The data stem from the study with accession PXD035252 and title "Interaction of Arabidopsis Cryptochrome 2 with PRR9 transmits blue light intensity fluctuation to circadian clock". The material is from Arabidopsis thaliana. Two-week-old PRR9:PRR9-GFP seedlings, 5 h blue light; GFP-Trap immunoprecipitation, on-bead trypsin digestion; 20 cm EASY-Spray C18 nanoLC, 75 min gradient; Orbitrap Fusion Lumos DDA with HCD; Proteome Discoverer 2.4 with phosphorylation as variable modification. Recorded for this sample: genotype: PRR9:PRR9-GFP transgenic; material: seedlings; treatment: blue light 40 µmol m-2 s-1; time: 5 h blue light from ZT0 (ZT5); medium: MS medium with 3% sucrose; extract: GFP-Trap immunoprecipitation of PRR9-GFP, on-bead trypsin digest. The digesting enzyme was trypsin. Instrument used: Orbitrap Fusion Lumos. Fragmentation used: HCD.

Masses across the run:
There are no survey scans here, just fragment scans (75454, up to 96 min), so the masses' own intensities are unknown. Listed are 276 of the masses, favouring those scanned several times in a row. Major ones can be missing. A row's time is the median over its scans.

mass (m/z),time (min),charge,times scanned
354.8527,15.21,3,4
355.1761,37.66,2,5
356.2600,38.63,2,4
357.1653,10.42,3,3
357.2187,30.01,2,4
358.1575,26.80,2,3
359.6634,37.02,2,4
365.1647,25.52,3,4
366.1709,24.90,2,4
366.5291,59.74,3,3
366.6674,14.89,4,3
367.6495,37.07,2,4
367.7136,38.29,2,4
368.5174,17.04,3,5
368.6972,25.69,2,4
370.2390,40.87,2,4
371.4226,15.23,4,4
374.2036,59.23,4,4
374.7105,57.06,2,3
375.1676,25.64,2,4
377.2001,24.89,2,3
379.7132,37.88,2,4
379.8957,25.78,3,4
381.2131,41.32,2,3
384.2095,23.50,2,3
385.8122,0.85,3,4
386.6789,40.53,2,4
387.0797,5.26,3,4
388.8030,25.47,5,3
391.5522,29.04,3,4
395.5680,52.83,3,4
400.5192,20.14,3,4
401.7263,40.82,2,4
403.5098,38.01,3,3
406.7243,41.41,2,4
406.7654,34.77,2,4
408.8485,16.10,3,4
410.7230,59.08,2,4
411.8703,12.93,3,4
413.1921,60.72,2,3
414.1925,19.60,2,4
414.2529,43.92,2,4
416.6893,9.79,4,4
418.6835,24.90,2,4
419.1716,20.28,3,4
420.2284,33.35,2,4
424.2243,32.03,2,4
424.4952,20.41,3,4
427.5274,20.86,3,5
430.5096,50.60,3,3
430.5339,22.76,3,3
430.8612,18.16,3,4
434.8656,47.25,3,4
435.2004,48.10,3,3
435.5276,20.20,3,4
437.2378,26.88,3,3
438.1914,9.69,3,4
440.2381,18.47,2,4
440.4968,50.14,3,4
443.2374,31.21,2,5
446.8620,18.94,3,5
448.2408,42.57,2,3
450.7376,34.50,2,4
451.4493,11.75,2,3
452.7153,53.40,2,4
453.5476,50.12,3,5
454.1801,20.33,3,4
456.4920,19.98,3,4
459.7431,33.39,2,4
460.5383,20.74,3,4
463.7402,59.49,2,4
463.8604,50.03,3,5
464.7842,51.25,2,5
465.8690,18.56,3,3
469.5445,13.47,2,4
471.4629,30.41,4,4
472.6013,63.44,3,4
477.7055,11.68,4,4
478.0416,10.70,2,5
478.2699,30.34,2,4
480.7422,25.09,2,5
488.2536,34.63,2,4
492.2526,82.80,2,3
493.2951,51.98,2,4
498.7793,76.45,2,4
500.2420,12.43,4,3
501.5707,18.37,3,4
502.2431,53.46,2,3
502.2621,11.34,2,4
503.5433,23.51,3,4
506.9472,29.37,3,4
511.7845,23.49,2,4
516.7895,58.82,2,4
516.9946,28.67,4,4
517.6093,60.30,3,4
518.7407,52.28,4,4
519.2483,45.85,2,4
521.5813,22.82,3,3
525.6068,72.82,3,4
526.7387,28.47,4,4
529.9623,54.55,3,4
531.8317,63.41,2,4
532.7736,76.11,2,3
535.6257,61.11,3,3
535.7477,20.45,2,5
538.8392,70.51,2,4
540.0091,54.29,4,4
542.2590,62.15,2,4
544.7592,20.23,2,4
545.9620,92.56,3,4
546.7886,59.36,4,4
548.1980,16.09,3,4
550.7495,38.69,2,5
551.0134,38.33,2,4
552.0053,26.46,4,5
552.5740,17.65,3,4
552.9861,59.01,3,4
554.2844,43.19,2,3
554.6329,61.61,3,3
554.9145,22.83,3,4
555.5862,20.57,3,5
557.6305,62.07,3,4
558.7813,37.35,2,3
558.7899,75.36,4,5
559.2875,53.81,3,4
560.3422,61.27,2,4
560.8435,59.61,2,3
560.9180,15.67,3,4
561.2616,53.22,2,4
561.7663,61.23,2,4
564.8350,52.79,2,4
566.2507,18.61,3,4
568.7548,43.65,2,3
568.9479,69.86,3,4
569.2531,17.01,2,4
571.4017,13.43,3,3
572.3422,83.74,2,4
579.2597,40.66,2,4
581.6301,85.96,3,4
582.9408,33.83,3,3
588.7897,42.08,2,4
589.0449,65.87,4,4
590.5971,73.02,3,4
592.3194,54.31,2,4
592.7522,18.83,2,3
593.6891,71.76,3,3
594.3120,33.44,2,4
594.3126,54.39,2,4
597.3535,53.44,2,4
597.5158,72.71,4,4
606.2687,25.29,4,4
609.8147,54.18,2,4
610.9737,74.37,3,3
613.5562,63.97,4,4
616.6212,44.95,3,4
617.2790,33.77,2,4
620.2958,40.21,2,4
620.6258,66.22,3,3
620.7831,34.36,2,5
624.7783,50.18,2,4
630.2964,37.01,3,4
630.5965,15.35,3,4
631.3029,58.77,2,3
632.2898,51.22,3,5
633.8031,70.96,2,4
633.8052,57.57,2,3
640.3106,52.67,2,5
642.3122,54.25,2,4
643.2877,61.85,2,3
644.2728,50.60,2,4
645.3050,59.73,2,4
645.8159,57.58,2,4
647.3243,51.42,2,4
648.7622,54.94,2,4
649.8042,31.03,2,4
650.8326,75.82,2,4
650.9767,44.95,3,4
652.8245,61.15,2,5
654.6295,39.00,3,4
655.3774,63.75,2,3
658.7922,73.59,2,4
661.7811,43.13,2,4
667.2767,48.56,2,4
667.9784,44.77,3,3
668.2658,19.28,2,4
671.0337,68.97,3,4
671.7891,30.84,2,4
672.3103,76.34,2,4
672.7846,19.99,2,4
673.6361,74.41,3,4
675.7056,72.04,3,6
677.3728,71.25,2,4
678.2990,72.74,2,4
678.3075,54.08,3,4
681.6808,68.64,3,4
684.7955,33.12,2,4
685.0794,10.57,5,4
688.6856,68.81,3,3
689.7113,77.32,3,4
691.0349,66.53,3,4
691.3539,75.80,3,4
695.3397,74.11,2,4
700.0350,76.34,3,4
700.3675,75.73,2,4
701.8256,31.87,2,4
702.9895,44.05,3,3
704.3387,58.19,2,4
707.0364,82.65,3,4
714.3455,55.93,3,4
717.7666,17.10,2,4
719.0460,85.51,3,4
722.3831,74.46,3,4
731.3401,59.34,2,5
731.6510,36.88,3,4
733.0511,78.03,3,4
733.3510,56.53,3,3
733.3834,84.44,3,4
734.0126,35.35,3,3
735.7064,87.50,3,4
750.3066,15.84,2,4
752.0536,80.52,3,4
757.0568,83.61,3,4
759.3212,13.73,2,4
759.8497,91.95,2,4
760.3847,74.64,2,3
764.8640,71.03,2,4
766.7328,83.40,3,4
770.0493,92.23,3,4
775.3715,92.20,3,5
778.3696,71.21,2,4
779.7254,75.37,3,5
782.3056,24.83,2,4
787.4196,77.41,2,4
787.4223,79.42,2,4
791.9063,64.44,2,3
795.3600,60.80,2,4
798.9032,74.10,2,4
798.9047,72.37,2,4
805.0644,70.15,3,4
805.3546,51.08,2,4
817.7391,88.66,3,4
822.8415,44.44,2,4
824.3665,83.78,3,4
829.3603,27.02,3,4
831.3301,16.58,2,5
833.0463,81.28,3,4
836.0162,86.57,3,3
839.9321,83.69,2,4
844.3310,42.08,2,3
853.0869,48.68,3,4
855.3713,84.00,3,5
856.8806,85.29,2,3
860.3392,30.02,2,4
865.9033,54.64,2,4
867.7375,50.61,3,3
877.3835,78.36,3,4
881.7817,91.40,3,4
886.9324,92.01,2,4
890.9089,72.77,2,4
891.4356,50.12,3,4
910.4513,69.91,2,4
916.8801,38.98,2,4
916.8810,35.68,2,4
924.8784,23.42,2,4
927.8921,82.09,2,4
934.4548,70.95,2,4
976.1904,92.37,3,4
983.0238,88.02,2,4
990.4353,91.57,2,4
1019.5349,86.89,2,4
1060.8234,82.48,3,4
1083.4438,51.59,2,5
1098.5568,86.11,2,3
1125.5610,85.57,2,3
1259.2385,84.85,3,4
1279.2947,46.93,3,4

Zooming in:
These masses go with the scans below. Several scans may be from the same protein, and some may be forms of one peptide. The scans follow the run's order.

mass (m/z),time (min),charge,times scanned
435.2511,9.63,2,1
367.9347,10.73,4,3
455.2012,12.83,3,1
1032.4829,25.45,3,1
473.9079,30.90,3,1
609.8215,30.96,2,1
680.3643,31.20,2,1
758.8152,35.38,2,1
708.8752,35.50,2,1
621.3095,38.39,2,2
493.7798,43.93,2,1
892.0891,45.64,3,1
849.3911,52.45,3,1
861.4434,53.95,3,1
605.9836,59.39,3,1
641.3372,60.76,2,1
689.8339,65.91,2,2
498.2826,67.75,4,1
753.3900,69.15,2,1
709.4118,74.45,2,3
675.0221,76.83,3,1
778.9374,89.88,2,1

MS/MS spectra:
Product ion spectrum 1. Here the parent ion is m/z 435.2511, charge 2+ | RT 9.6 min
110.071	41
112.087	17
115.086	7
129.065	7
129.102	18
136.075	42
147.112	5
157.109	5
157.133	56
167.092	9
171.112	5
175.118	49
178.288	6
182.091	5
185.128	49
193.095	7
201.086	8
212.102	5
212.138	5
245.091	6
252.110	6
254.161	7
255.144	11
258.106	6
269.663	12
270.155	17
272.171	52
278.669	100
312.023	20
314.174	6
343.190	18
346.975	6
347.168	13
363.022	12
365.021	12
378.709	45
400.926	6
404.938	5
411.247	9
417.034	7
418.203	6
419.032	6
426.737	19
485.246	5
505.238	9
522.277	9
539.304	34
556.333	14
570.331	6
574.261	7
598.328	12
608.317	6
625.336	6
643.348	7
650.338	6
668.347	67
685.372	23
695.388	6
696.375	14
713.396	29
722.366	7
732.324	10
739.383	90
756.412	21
Best candidate: LAEQRPR (confidence 0.98)
From: Two-component response regulator-like APRR9 (APRR9, Q8L500) (or a close relative)
Fragment annotation: y1 at 175.118, y2 at 272.171, y4 at 556.333, y4++ at 278.669, y5 at 685.372, y5++ at 343.190, y6 at 756.412, y6++ at 378.709, b2 at 185.128, b3 at 314.174, b5 at 598.328, b6 at 695.388, y1-H2O at 157.109, y2-H2O at 254.161, y2-NH3 at 255.144, y3-NH3 at 411.247, y4-NH3 at 539.304, y4-NH3++ at 270.155, y5-NH3 at 668.347, y6-NH3 at 739.383, a2 at 157.133, a5 at 570.331, parent-NH3++ at 426.737, internal AE at 201.086, internal EQ at 258.106, internal AEQR at 485.246, Imm-R-NH3 at 112.087

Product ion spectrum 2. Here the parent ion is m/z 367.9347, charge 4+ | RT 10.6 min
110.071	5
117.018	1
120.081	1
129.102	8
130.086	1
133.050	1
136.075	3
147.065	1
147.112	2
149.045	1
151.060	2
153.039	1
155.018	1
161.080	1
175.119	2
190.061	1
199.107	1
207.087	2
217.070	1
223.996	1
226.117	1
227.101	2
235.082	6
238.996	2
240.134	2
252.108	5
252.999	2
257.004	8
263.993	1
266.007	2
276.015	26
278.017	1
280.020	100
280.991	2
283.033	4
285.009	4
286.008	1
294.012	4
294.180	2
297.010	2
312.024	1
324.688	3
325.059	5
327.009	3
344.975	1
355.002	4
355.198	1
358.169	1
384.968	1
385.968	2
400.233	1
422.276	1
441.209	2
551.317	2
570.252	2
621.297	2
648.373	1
Best candidate: NHPDKGGDPEKFK (confidence 0.90)
From: Chaperone protein dnaJ 3 (ATJ3, Q94AW8) (or a close relative)
Fragment annotation: y1 at 147.112, y2 at 294.180, y3 at 422.276, y4 at 551.317, y5 at 648.373, y5++ at 324.688, b2 at 252.108, y1-H2O at 129.102, y1-NH3 at 130.086, b2-NH3 at 235.082, Imm-H at 110.071, Imm-F at 120.081

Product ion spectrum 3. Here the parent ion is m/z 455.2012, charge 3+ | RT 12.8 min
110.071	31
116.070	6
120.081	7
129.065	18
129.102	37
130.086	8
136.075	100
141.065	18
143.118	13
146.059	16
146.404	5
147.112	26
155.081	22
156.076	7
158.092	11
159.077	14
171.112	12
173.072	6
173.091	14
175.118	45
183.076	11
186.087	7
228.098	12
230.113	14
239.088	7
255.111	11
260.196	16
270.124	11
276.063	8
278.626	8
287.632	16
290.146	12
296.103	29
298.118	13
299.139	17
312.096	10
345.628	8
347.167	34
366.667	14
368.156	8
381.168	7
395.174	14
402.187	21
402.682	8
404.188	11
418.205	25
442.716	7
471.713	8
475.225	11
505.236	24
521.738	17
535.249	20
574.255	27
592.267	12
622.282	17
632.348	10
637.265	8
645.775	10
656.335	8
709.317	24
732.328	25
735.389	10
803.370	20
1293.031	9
Best candidate: unknown

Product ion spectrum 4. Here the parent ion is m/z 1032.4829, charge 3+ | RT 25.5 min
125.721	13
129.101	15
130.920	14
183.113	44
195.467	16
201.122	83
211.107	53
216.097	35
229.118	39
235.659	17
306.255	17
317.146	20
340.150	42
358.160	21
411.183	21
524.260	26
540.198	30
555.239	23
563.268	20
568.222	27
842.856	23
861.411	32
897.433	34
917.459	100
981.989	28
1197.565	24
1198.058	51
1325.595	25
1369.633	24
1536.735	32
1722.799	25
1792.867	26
Best candidate: EVEAGSQSTNEGIAGQSSSTEKPKEEESAK with an M+1 precursor (confidence 0.75); EVEAGSQSTN[Deamidated]EGIAGQSSSTEKPKEEESAK (confidence 0.10); another sequence or form (confidence 0.15)
A deamidated peptide is hard to tell from a heavier isotope of the unmodified one.
From: Two-component response regulator-like APRR9 (APRR9, Q8L500)
Fragment annotation under the best match: y5 at 563.268, y8 at 917.459, y14 at 1536.735, y16++ at 861.411, y17 at 1792.867, y19++ at 981.989, y23++ at 1197.565, b2 at 229.118, b3 at 358.160, y1-H2O at 129.101, b2-H2O at 211.107, b3-H2O at 340.150, b4-H2O at 411.183, b6-H2O at 555.239, a2 at 201.122, internal SQ at 216.097, internal QST at 317.146, y23++ iso1 at 1198.058

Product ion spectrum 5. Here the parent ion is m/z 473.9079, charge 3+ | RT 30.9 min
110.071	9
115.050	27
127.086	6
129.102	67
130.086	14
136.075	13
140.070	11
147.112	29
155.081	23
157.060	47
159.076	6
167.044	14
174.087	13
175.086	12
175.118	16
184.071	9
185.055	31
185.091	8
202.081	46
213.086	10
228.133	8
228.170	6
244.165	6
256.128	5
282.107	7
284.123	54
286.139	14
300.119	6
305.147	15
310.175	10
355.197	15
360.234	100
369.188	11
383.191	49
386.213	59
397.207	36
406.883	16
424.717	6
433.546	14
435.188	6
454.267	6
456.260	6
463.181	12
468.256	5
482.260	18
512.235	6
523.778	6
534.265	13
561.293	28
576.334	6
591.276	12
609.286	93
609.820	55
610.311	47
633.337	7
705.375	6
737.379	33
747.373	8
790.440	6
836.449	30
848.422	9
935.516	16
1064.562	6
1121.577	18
Best candidate: SNPGEVVKPDSYK (confidence 0.99)
From: Chaperone protein dnaJ 3 (ATJ3, Q94AW8)
Fragment annotation: y1 at 147.112, y2 at 310.175, y3 at 397.207, y4 at 512.235, y5 at 609.286, y5++ at 305.147, y6 at 737.379, y7 at 836.449, y8 at 935.516, y9 at 1064.562, y10 at 1121.577, y10++ at 561.293, y11++ at 609.820, y11+++ at 406.883, b2 at 202.081, y1-H2O at 129.102, y1-NH3 at 130.086, y5-H2O at 591.276, y9-H2O++ at 523.778, b2-H2O at 184.071, b2-NH3 at 185.055, b3-NH3 at 282.107, a2 at 174.087, internal PG-CO at 127.086, internal PG at 155.081, internal PD-CO at 185.091, internal PD at 213.086, internal VK at 228.170, internal PGE at 284.123, internal GEV at 286.139, internal PDS at 300.119, internal PGEV at 383.191, internal PDSY at 463.181, internal PGEVV at 482.260, Imm-Y at 136.075

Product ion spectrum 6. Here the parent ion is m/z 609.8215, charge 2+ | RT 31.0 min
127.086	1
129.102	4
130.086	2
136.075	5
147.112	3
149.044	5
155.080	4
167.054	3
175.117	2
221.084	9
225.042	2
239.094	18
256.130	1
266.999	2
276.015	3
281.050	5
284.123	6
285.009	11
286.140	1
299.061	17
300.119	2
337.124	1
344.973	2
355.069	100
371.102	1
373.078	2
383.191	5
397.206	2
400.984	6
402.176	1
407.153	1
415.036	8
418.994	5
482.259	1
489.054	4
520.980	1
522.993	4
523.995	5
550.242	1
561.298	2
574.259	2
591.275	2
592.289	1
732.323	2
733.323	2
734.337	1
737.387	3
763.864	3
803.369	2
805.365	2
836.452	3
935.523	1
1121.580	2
Relative to scan 5, the neutral mass is about 201.07 Da lighter. Shared peaks include that scan's y1, y3, y6, y7, y8, y10 and y10++.
Best candidate: PGEVVKPDSYK (confidence 0.99)
From: Chaperone protein dnaJ 3 (ATJ3, Q94AW8) (or a close relative)
Fragment annotation: y1 at 147.112, y3 at 397.206, y6 at 737.387, y7 at 836.452, y8 at 935.523, y10 at 1121.580, y10++ at 561.298, b2 at 155.080, b3 at 284.123, b4 at 383.191, b5 at 482.259, y1-H2O at 129.102, y1-NH3 at 130.086, y5-H2O at 591.275, a2 at 127.086, a3 at 256.130, Imm-Y at 136.075

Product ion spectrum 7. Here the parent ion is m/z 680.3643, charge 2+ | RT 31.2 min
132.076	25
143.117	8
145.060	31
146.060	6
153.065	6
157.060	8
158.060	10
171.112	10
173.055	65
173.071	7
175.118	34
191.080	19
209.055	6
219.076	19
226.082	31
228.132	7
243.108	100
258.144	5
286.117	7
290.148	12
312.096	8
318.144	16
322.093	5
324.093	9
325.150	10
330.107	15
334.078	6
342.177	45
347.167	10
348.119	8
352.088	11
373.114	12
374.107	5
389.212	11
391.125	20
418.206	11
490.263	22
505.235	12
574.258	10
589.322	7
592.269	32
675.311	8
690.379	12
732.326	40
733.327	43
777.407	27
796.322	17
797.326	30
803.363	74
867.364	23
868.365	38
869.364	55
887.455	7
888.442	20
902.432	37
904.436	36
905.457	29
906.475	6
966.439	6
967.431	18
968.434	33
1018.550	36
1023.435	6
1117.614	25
Best candidate: NQVLQSTVTNQK (confidence 0.99)
From: Two-component response regulator-like APRR9 (APRR9, Q8L500)
Fragment annotation: y3 at 389.212, y4 at 490.263, y5 at 589.322, y6 at 690.379, y7 at 777.407, y8 at 905.457, y9 at 1018.550, y10 at 1117.614, b2 at 243.108, b3 at 342.177, y2-NH3 at 258.144, y8-H2O at 887.455, y8-NH3 at 888.442, b2-NH3 at 226.082, b3-NH3 at 325.150

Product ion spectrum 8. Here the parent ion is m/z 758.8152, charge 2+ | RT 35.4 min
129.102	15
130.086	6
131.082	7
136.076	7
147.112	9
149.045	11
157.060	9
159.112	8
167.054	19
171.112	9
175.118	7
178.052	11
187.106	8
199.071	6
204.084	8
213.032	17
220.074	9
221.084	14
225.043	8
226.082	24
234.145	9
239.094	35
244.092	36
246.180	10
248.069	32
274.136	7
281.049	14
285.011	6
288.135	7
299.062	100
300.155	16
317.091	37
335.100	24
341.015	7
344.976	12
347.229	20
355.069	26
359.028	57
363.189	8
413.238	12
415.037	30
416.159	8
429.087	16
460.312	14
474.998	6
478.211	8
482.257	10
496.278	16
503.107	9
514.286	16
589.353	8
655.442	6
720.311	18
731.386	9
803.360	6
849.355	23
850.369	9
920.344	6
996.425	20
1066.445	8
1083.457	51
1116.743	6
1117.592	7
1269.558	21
Best candidate: SC[Carbamidomethyl]SVSFENQDESK (confidence 0.99)
From: Two-component response regulator-like APRR9 (APRR9, Q8L500)
Fragment annotation: y1 at 147.112, y2 at 234.145, y3 at 363.189, y4 at 478.211, y6 at 720.311, y7 at 849.355, y8 at 996.425, y9 at 1083.457, y11 at 1269.558, b2 at 248.069, b3 at 335.100, y1-H2O at 129.102, y1-NH3 at 130.086, b3-H2O at 317.091, b4-H2O at 416.159, a2 at 220.074

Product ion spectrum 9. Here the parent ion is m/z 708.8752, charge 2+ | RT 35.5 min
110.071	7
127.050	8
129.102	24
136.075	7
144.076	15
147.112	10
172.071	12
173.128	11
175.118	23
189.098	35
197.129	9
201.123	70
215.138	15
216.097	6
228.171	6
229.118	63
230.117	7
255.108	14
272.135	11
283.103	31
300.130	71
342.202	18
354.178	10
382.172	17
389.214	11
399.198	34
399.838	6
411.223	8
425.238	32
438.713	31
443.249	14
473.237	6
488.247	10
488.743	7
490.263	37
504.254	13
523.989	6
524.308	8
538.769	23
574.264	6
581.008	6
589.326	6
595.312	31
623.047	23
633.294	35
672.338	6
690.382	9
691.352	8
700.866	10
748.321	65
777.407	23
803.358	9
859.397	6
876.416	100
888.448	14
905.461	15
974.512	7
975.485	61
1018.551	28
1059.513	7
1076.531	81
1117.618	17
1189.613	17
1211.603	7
Relative to scan 7, the neutral mass is about 57.02 Da heavier. Shared peaks include that scan's y3, y4, y5, y6, y7, y8, y9 and y10. Moved by the same mass: scan 7's b2 to 300.130, b3 to 399.198.
Best candidate: [Carbamidomethyl]-NQVLQSTVTNQK (confidence 0.80); another sequence or form (confidence 0.20)
From: Two-component response regulator-like APRR9 (APRR9, Q8L500), if the peptide is right
Fragment annotation: y1 at 147.112, y3 at 389.214, y4 at 490.263, y5 at 589.326, y6 at 690.382, y7 at 777.407, y8 at 905.461, y9 at 1018.551, y10 at 1117.618, b1 at 172.071, b2 at 300.130, b3 at 399.198, y1-H2O at 129.102, y4-NH3 at 473.237, y8-NH3 at 888.448, b2-NH3 at 283.103, b3-NH3 at 382.172, a1 at 144.076, a2 at 272.135

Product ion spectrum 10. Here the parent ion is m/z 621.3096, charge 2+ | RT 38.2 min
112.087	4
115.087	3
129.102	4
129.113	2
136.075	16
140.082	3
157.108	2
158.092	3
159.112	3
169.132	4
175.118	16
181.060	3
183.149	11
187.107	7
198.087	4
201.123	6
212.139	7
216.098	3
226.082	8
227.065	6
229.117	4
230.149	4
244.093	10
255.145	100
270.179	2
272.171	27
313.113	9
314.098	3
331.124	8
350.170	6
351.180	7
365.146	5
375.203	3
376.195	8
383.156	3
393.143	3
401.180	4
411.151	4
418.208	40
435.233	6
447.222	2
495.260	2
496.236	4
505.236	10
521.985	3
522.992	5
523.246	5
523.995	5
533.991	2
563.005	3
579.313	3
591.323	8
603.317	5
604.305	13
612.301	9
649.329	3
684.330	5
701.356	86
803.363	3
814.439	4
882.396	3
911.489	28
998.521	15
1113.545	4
Best candidate: QDSPIPVESNR (confidence 0.99)
From: Two-component response regulator-like APRR9 (APRR9, Q8L500)
Fragment annotation: y1 at 175.118, y3 at 376.195, y4 at 505.236, y5 at 604.305, y6 at 701.356, y6++ at 351.180, y7 at 814.439, y8 at 911.489, y9 at 998.521, y10 at 1113.545, b2 at 244.093, b3 at 331.124, y1-H2O at 157.108, y1-NH3 at 158.092, y6-NH3 at 684.330, b2-H2O at 226.082, b2-NH3 at 227.065, b3-H2O at 313.113, b3-NH3 at 314.098, b4-NH3 at 411.151, b5-H2O at 523.246, a2 at 216.098, parent-H2O++ at 612.301, internal VE-CO at 201.123, internal VE at 229.117, Imm-R-NH3 at 112.087, Imm-R at 129.113

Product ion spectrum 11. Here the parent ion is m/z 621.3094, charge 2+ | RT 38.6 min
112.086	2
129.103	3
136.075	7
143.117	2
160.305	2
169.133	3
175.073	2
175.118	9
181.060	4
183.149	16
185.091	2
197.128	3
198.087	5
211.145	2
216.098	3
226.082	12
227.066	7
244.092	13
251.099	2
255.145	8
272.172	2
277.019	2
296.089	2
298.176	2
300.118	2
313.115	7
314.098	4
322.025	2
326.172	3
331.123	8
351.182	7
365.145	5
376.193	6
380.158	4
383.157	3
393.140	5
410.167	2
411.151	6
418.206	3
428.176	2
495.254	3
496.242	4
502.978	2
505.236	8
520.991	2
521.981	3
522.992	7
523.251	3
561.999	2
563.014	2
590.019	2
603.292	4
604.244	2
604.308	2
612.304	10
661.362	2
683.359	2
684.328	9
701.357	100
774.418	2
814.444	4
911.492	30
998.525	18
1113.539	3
The same precursor as scan 10 and at about the same time. Recurring here: scan 10's y3, y4, y5, y6, y6++, y7, y8 and y9.
Best candidate: QDSPIPVESNR (confidence 0.99)
From: Two-component response regulator-like APRR9 (APRR9, Q8L500)
Fragment annotation: y1 at 175.118, y3 at 376.193, y4 at 505.236, y5 at 604.308, y6 at 701.357, y6++ at 351.182, y7 at 814.444, y8 at 911.492, y9 at 998.525, b2 at 244.092, b3 at 331.123, b4 at 428.176, y6-NH3 at 684.328, b2-H2O at 226.082, b2-NH3 at 227.066, b3-H2O at 313.115, b3-NH3 at 314.098, b4-H2O at 410.167, b4-NH3 at 411.151, b5-H2O at 523.251, a2 at 216.098, parent-H2O++ at 612.304, internal PV-CO at 169.133, internal PI-CO at 183.149, internal SP at 185.091, internal PV at 197.128, internal PI at 211.145, internal SPI at 298.176, internal DSP at 300.118, internal PVE at 326.172, Imm-R-NH3 at 112.086

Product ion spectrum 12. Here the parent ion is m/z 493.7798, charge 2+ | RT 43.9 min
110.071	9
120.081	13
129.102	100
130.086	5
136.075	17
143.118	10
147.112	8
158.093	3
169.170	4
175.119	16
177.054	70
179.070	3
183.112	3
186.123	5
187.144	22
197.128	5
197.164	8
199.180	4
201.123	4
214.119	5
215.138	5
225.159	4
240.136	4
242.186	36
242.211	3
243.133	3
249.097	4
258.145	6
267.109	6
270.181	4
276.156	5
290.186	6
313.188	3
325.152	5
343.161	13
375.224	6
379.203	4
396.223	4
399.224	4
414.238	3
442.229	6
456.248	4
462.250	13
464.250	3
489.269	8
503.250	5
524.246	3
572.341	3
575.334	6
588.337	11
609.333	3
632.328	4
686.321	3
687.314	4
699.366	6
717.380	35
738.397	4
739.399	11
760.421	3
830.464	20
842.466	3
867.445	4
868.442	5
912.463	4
Best candidate: [Carbamidomethyl]-VLEVNVEK (confidence 0.85); another sequence or form (confidence 0.15)
From: Chaperone protein dnaJ 3 (ATJ3, Q94AW8) (or a close relative)
Fragment annotation: y1 at 147.112, y2 at 276.156, y3 at 375.224, y4 at 489.269, y5 at 588.337, y6 at 717.380, y7 at 830.464, b2 at 270.181, b3 at 399.224, y1-NH3 at 130.086, y2-H2O at 258.145, y6-H2O at 699.366, a1 at 129.102, a2 at 242.186, internal VN-CO at 186.123, internal VN at 214.119, internal LE-CO at 215.138, internal LE at 243.133, internal VNV at 313.188, internal EVN-H2O at 325.152, internal EVN at 343.161, internal EVNV at 442.229, internal LEVN at 456.248

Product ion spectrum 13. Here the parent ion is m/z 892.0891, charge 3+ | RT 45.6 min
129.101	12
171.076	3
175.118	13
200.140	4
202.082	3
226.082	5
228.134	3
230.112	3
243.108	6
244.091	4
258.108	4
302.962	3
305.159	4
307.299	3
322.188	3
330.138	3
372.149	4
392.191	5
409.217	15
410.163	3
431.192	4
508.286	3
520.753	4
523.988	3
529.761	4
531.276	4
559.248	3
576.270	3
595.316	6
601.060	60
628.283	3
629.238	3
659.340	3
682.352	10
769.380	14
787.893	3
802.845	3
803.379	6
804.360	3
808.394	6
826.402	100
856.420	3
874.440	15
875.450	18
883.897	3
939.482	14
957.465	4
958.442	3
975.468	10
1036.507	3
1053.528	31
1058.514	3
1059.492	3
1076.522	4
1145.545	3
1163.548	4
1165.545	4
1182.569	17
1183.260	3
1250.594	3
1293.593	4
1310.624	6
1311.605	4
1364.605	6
Best candidate: KVTSDQGSATTSSNQENIGSSSVSFR (confidence 0.99)
From: Two-component response regulator-like APRR9 (APRR9, Q8L500)
Fragment annotation: y1 at 175.118, y2 at 322.188, y3 at 409.217, y4 at 508.286, y5 at 595.316, y6 at 682.352, y7 at 769.380, y8 at 826.402, y9 at 939.482, y10 at 1053.528, y11 at 1182.569, y12 at 1310.624, b5 at 531.276, b6 at 659.340, b8 at 803.379, b10 at 975.468, b11 at 1076.522, b12 at 1163.548, b13 at 1250.594, b14 at 1364.605, y2-NH3 at 305.159, y3-NH3 at 392.191, y8-H2O at 808.394, y10-NH3 at 1036.507, y11-NH3 at 1165.545, y12-NH3 at 1293.593, b9-H2O at 856.420, b10-H2O at 957.465, b10-NH3 at 958.442, b11-H2O at 1058.514, b11-NH3 at 1059.492, b11-H2O++ at 529.761, b12-H2O at 1145.545, b16-NH3++ at 802.845, internal NI-CO at 200.140, internal SN at 202.082, internal NI at 228.134, internal QE-CO at 230.112, internal NQ at 243.108, internal DQ at 244.091, internal QE at 258.108, internal SNQ at 330.138, internal NQE at 372.149

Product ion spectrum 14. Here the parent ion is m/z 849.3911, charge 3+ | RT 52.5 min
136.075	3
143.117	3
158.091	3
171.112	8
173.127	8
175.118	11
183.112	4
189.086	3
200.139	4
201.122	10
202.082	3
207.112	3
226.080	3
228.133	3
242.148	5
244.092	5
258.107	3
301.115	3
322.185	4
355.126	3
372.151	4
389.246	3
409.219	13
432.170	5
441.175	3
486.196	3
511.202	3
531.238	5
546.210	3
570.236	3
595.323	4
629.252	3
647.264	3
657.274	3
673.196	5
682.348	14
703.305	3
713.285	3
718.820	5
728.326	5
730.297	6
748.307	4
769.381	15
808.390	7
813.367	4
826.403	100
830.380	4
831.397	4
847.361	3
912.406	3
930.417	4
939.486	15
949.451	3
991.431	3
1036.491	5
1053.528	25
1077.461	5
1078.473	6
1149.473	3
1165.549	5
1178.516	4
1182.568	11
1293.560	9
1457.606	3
Compared with scan 13, this peptide measures about 128.09 Da lighter. Recurring here: scan 13's y3, y5, y6, y7, y8, y9, y10 and y11. Shifted by that mass: scan 13's b6 to 531.238 (b5 here).
Best candidate: VTSDQGSATTSSNQENIGSSSVSFR (confidence 0.99)
From: Two-component response regulator-like APRR9 (APRR9, Q8L500)
Fragment annotation: y1 at 175.118, y2 at 322.185, y3 at 409.219, y5 at 595.323, y6 at 682.348, y7 at 769.381, y8 at 826.403, y9 at 939.486, y10 at 1053.528, y11 at 1182.568, b2 at 201.122, b5 at 531.238, y1-NH3 at 158.091, y8-H2O at 808.390, y11-NH3 at 1165.549, b2-H2O at 183.112, b7-H2O at 657.274, b10-H2O at 930.417, a2 at 173.127, internal IG-CO at 143.117, internal IG at 171.112, internal TS at 189.086, internal NI-CO at 200.139, internal SN at 202.082, internal NI at 228.133, internal DQ at 244.092, internal QE at 258.107, internal DQG at 301.115, internal NQE at 372.151, internal TSDQ at 432.170

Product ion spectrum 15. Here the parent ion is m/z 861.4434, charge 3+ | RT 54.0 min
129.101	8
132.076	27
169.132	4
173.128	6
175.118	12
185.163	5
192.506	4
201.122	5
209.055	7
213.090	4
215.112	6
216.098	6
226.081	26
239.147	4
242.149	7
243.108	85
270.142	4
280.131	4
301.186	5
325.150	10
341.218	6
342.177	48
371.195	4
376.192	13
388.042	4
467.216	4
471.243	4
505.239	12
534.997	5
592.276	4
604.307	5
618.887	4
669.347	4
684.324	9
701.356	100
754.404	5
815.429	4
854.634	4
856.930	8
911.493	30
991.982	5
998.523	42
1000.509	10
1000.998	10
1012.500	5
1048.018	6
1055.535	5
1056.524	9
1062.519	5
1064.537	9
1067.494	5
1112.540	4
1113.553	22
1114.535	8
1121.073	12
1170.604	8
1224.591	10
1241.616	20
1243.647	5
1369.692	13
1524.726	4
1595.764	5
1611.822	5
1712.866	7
Compared with scan 7, this peptide measures about 1222.59 Da heavier. Shared peaks include that scan's b2 and b3. Shifted by that mass: that scan's y3 to 1611.822 (y14 here), y4 to 1712.866 (y15 here).
Best candidate: NQVLQSTVTNQKQDSPIPVESNR (confidence 0.99)
From: Two-component response regulator-like APRR9 (APRR9, Q8L500)
Fragment annotation: y1 at 175.118, y3 at 376.192, y4 at 505.239, y5 at 604.307, y6 at 701.356, y8 at 911.493, y9 at 998.523, y10 at 1113.553, y11 at 1241.616, y12 at 1369.692, y14 at 1611.822, y15 at 1712.866, y15++ at 856.930, y18++ at 1000.509, y19++ at 1064.537, y20++ at 1121.073, y21++ at 1170.604, b2 at 243.108, b3 at 342.177, y6-NH3 at 684.324, y11-NH3 at 1224.591, y18-NH3++ at 991.982, y19-H2O++ at 1055.535, b2-NH3 at 226.081, b3-NH3 at 325.150, a2 at 215.112, internal TV-CO at 173.128, internal TV at 201.122, internal QS at 216.098, internal LQ at 242.149, internal QVL at 341.218

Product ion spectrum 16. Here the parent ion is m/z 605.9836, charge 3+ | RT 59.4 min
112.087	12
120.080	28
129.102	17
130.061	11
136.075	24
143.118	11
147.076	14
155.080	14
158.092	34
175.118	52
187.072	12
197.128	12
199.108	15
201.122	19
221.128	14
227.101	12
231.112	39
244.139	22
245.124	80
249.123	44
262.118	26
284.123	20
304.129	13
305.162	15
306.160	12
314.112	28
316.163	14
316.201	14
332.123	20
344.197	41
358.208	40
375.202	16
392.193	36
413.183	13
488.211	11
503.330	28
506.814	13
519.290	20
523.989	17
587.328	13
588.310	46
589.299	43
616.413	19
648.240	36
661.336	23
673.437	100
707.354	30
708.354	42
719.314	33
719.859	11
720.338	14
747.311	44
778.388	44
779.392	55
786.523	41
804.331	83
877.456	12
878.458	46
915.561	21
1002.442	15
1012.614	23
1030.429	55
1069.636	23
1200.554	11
Best candidate: SRDEC[Carbamidomethyl]VGPELGLSLKR (confidence 0.99)
From: Two-component response regulator-like APRR9 (APRR9, Q8L500)
Fragment annotation: y1 at 175.118, y4 at 503.330, y5 at 616.413, y6 at 673.437, y7 at 786.523, y8 at 915.561, y9 at 1012.614, y9++ at 506.814, y10 at 1069.636, b2 at 244.139, b4 at 488.211, b5 at 648.240, b6 at 747.311, b7 at 804.331, b9 at 1030.429, y1-NH3 at 158.092, y14-NH3++ at 778.388, a6 at 719.314, internal GPE at 284.123, Imm-R-NH3 at 112.087

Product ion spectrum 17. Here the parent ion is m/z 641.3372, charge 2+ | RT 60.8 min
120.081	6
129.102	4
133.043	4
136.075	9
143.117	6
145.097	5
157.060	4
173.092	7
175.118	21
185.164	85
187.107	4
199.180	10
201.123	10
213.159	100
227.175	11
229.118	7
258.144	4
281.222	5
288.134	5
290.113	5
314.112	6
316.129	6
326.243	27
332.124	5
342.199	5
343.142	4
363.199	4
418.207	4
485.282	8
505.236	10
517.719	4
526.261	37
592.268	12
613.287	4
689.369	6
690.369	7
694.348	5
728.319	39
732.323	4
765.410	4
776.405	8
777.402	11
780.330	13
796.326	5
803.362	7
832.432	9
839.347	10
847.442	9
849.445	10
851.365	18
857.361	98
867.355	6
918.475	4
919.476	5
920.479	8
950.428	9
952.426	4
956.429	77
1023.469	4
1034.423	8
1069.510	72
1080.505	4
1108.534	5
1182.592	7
Best candidate: VLLVESDYSTR (confidence 0.99)
From: Two-component response regulator-like APRR9 (APRR9, Q8L500)
Fragment annotation: y1 at 175.118, y3 at 363.199, y4 at 526.261, y6 at 728.319, y7 at 857.361, y8 at 956.429, y9 at 1069.510, y10 at 1182.592, b2 at 213.159, b3 at 326.243, b8 at 919.476, y7-H2O at 839.347, a2 at 185.164, internal LL-CO at 199.180, internal VE-CO at 201.123, internal LL at 227.175, internal VE at 229.118, internal LVE at 342.199, Imm-Y at 136.075

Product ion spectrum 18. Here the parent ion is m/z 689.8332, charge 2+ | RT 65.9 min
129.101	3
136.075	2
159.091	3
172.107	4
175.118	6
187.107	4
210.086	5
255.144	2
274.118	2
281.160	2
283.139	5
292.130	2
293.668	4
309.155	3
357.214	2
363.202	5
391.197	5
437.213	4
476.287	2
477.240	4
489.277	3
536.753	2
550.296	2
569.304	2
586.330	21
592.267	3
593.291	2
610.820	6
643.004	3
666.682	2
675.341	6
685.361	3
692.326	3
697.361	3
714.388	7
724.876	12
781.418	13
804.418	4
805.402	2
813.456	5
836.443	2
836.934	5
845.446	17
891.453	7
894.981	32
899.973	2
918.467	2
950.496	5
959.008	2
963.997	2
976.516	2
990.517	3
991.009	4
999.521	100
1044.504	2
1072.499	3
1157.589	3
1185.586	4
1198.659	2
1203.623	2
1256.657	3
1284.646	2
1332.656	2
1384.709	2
Best candidate: VSDWSIVDSGSAR (confidence 0.90)
From: Transducin/WD40 repeat-like superfamily protein (TWD40-2, F4KIH8)
Fragment annotation: y1 at 175.118, y5 at 477.240, y6 at 592.267, y8 at 804.418, y9 at 891.453, b2 at 187.107, Imm-W at 159.091

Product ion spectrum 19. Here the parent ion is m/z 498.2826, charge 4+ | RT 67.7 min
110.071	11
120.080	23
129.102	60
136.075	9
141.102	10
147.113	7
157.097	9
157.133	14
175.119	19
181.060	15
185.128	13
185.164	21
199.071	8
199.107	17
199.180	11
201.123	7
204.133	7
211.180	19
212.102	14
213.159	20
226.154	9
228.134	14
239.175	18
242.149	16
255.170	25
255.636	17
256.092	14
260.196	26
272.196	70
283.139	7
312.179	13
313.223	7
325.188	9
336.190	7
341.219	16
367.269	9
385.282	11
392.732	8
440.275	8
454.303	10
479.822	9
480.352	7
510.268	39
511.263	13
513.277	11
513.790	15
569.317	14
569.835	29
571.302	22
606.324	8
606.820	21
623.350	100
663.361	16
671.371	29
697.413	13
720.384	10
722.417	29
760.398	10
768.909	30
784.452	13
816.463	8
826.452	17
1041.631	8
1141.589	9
Best candidate: LAGVIPNLADTVEKEHKR (confidence 0.99)
From: Eukaryotic translation initiation factor 3 subunit A (TIF3A1, Q9LD55)
Fragment annotation: y1 at 175.119, y3 at 440.275, y4 at 569.317, y5 at 697.413, y6 at 826.452, y8++ at 513.790, y9 at 1141.589, y9++ at 571.302, y10++ at 606.820, y11++ at 663.361, y12++ at 720.384, y13++ at 768.909, b2 at 185.128, b3 at 242.149, b4 at 341.219, b5 at 454.303, y13-NH3++ at 760.398, a2 at 157.133, a4 at 313.223, internal AGV at 228.134, internal IPN at 325.188, Imm-H at 110.071

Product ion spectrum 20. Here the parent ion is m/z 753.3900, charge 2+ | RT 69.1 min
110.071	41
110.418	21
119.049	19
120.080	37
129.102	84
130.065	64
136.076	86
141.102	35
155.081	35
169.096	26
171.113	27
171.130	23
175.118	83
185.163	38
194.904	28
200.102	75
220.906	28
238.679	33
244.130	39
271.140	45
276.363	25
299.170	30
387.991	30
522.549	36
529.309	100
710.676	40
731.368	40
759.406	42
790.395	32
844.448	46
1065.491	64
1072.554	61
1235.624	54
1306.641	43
Best candidate: AQAYEVLSDPEKR (confidence 0.90)
From: Chaperone protein dnaJ 3 (ATJ3, Q94AW8) (or a close relative)
Fragment annotation: y1 at 175.118, y4 at 529.309, y6 at 731.368, y7 at 844.448, y9 at 1072.554, y10 at 1235.624, y11 at 1306.641, b2 at 200.102, b3 at 271.140, Imm-Y at 136.076

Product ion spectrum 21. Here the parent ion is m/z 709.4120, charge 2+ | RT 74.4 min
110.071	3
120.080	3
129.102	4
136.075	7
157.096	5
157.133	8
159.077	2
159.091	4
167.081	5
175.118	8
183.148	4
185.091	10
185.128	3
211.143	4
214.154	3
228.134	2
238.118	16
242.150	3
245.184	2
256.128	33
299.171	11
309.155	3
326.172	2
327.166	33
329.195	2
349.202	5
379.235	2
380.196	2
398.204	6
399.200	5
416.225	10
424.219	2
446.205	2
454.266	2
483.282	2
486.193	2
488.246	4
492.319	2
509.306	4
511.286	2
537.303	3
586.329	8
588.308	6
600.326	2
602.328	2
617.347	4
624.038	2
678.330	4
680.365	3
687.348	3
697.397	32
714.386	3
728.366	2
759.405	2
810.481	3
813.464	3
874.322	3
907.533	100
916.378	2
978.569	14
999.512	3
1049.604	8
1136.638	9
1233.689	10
Best candidate: AIPSAAPLPALPGSR (confidence 0.99)
From: Transducin/WD40 repeat-like superfamily protein (TWD40-2, F4KIH8)
Fragment annotation: y1 at 175.118, y4 at 416.225, y7 at 697.397, y7++ at 349.202, y8 at 810.481, y9 at 907.533, y9++ at 454.266, y10 at 978.569, y11 at 1049.604, y12 at 1136.638, y13 at 1233.689, y13++ at 617.347, b2 at 185.128, b6 at 511.286, y4-NH3 at 399.200, y7-NH3 at 680.365, a2 at 157.133, internal PS-CO at 157.096, internal SA at 159.077, internal PS-H2O at 167.081, internal IP-CO at 183.148, internal PS at 185.091, internal IP at 211.143, internal PSA-H2O at 238.118, internal PSA at 256.128, internal PSAA at 327.166, internal APLP at 379.235, internal PSAAP at 424.219, internal PLPAL at 492.319, internal PSAAPL at 537.303

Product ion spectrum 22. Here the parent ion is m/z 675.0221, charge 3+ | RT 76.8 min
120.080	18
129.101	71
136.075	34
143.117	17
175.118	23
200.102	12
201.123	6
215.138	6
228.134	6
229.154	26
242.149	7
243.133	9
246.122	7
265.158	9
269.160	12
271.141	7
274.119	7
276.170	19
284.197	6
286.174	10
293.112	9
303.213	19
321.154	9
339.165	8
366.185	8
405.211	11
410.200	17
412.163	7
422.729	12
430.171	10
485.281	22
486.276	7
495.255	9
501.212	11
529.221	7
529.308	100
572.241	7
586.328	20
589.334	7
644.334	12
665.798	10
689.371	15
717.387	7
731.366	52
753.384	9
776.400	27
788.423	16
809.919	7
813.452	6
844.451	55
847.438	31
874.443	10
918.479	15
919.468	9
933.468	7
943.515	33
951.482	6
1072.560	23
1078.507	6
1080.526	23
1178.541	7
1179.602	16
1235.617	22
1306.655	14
Against scan 20, the neutral mass is about 517.28 Da heavier. Recurring here: scan 20's y1, y4, y6, y7, y9, y10 and y11. Shifted by that mass: that scan's b2 to 717.387 (b6 here), b3 to 788.423 (b7 here).
Best candidate: FKELAQAYEVLSDPEKR (confidence 0.99)
From: Chaperone protein dnaJ 3 (ATJ3, Q94AW8) (or a close relative)
Fragment annotation: y1 at 175.118, y2 at 303.213, y4 at 529.308, y4++ at 265.158, y5 at 644.334, y6 at 731.366, y6++ at 366.185, y7 at 844.451, y7++ at 422.729, y8 at 943.515, y9 at 1072.560, y10 at 1235.617, y11 at 1306.655, y13++ at 753.384, y14++ at 809.919, y15++ at 874.443, b2 at 276.170, b3 at 405.211, b5 at 589.334, b6 at 717.387, b7 at 788.423, b8 at 951.482, b9 at 1080.526, b10 at 1179.602, b8-H2O at 933.468, internal AQ at 200.102, internal LS at 201.123, internal EL-CO at 215.138, internal EL at 243.133, internal AQA at 271.141, internal YE at 293.112, Imm-F at 120.080, Imm-Y at 136.075

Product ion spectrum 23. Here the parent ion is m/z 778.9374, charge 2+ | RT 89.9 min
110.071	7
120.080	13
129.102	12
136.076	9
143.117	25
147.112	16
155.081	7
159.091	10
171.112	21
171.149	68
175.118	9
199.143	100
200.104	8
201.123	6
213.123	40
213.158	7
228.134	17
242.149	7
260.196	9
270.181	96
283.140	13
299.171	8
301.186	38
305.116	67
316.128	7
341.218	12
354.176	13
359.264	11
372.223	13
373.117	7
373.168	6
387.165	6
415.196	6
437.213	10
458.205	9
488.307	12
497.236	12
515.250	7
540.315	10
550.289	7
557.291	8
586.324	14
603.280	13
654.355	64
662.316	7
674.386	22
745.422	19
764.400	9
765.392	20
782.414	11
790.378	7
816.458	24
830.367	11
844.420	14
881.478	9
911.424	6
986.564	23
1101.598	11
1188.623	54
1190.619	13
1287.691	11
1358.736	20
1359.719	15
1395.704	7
Best candidate: VVAVSDGLAAWEVLK (confidence 0.99)
From: Two-component response regulator-like APRR9 (APRR9, Q8L500)
Fragment annotation: y1 at 147.112, y2 at 260.196, y3 at 359.264, y4 at 488.307, y5 at 674.386, y6 at 745.422, y7 at 816.458, y9 at 986.564, y10 at 1101.598, y11 at 1188.623, y12 at 1287.691, y13 at 1358.736, b2 at 199.143, b3 at 270.181, y1-H2O at 129.102, a2 at 171.149, internal VA-CO at 143.117, internal VA at 171.112, internal VL at 213.158, internal GLA at 242.149, internal WE at 316.128, internal AVSD at 373.168, internal AWE at 387.165, internal WEV at 415.196, internal AAWE at 458.205, Imm-W at 159.091

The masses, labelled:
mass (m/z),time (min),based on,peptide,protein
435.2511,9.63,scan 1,LAEQRPR,APRR9 (or a close relative)
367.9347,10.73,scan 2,NHPDKGGDPEKFK,ATJ3 (or a close relative)
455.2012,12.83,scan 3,unlabelled,-
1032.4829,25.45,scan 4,EVEAGSQSTNEGIAGQSSSTEKPKEEESAK with an M+1 precursor (uncertain),APRR9
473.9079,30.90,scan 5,SNPGEVVKPDSYK,ATJ3
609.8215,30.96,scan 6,PGEVVKPDSYK,ATJ3 (or a close relative)
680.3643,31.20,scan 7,NQVLQSTVTNQK,APRR9
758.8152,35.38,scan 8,SC[Carbamidomethyl]SVSFENQDESK,APRR9
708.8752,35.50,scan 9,[Carbamidomethyl]-NQVLQSTVTNQK (uncertain),"APRR9, if the peptide is right"
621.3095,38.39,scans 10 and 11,QDSPIPVESNR,APRR9
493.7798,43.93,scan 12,[Carbamidomethyl]-VLEVNVEK,ATJ3 (or a close relative)
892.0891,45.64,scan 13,KVTSDQGSATTSSNQENIGSSSVSFR,APRR9
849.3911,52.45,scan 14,VTSDQGSATTSSNQENIGSSSVSFR,APRR9
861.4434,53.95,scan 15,NQVLQSTVTNQKQDSPIPVESNR,APRR9
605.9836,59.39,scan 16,SRDEC[Carbamidomethyl]VGPELGLSLKR,APRR9
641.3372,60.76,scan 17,VLLVESDYSTR,APRR9
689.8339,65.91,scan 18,VSDWSIVDSGSAR,TWD40-2
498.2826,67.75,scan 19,LAGVIPNLADTVEKEHKR,TIF3A1
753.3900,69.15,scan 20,AQAYEVLSDPEKR,ATJ3 (or a close relative)
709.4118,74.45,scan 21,AIPSAAPLPALPGSR,TWD40-2
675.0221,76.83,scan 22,FKELAQAYEVLSDPEKR,ATJ3 (or a close relative)
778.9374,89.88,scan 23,VVAVSDGLAAWEVLK,APRR9

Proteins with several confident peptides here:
- Scans 1, 4, 7, 8, 10, 11, 13, 14, 15, 16, 17 and 23: 11 peptides of Two-component response regulator-like APRR9 (APRR9, Q8L500). These scans cover residues 39-49, 63-77, 249-277, 325-373, 380-409 and 445-451 of its 468 residues. 1 of the peptides could also come from a close relative. Scan 9 may belong here too.
- Scans 2, 5, 6, 12, 20 and 22: 6 peptides of Chaperone protein dnaJ 3 (ATJ3, Q94AW8). These scans cover residues 41-68, 221-228 and 303-315 of its 420 residues. 5 of the peptides could also come from a close relative.
- Scans 18 and 21: 2 peptides of Transducin/WD40 repeat-like superfamily protein (TWD40-2, F4KIH8). These scans cover residues 402-416 and 508-520 of its 1377 residues.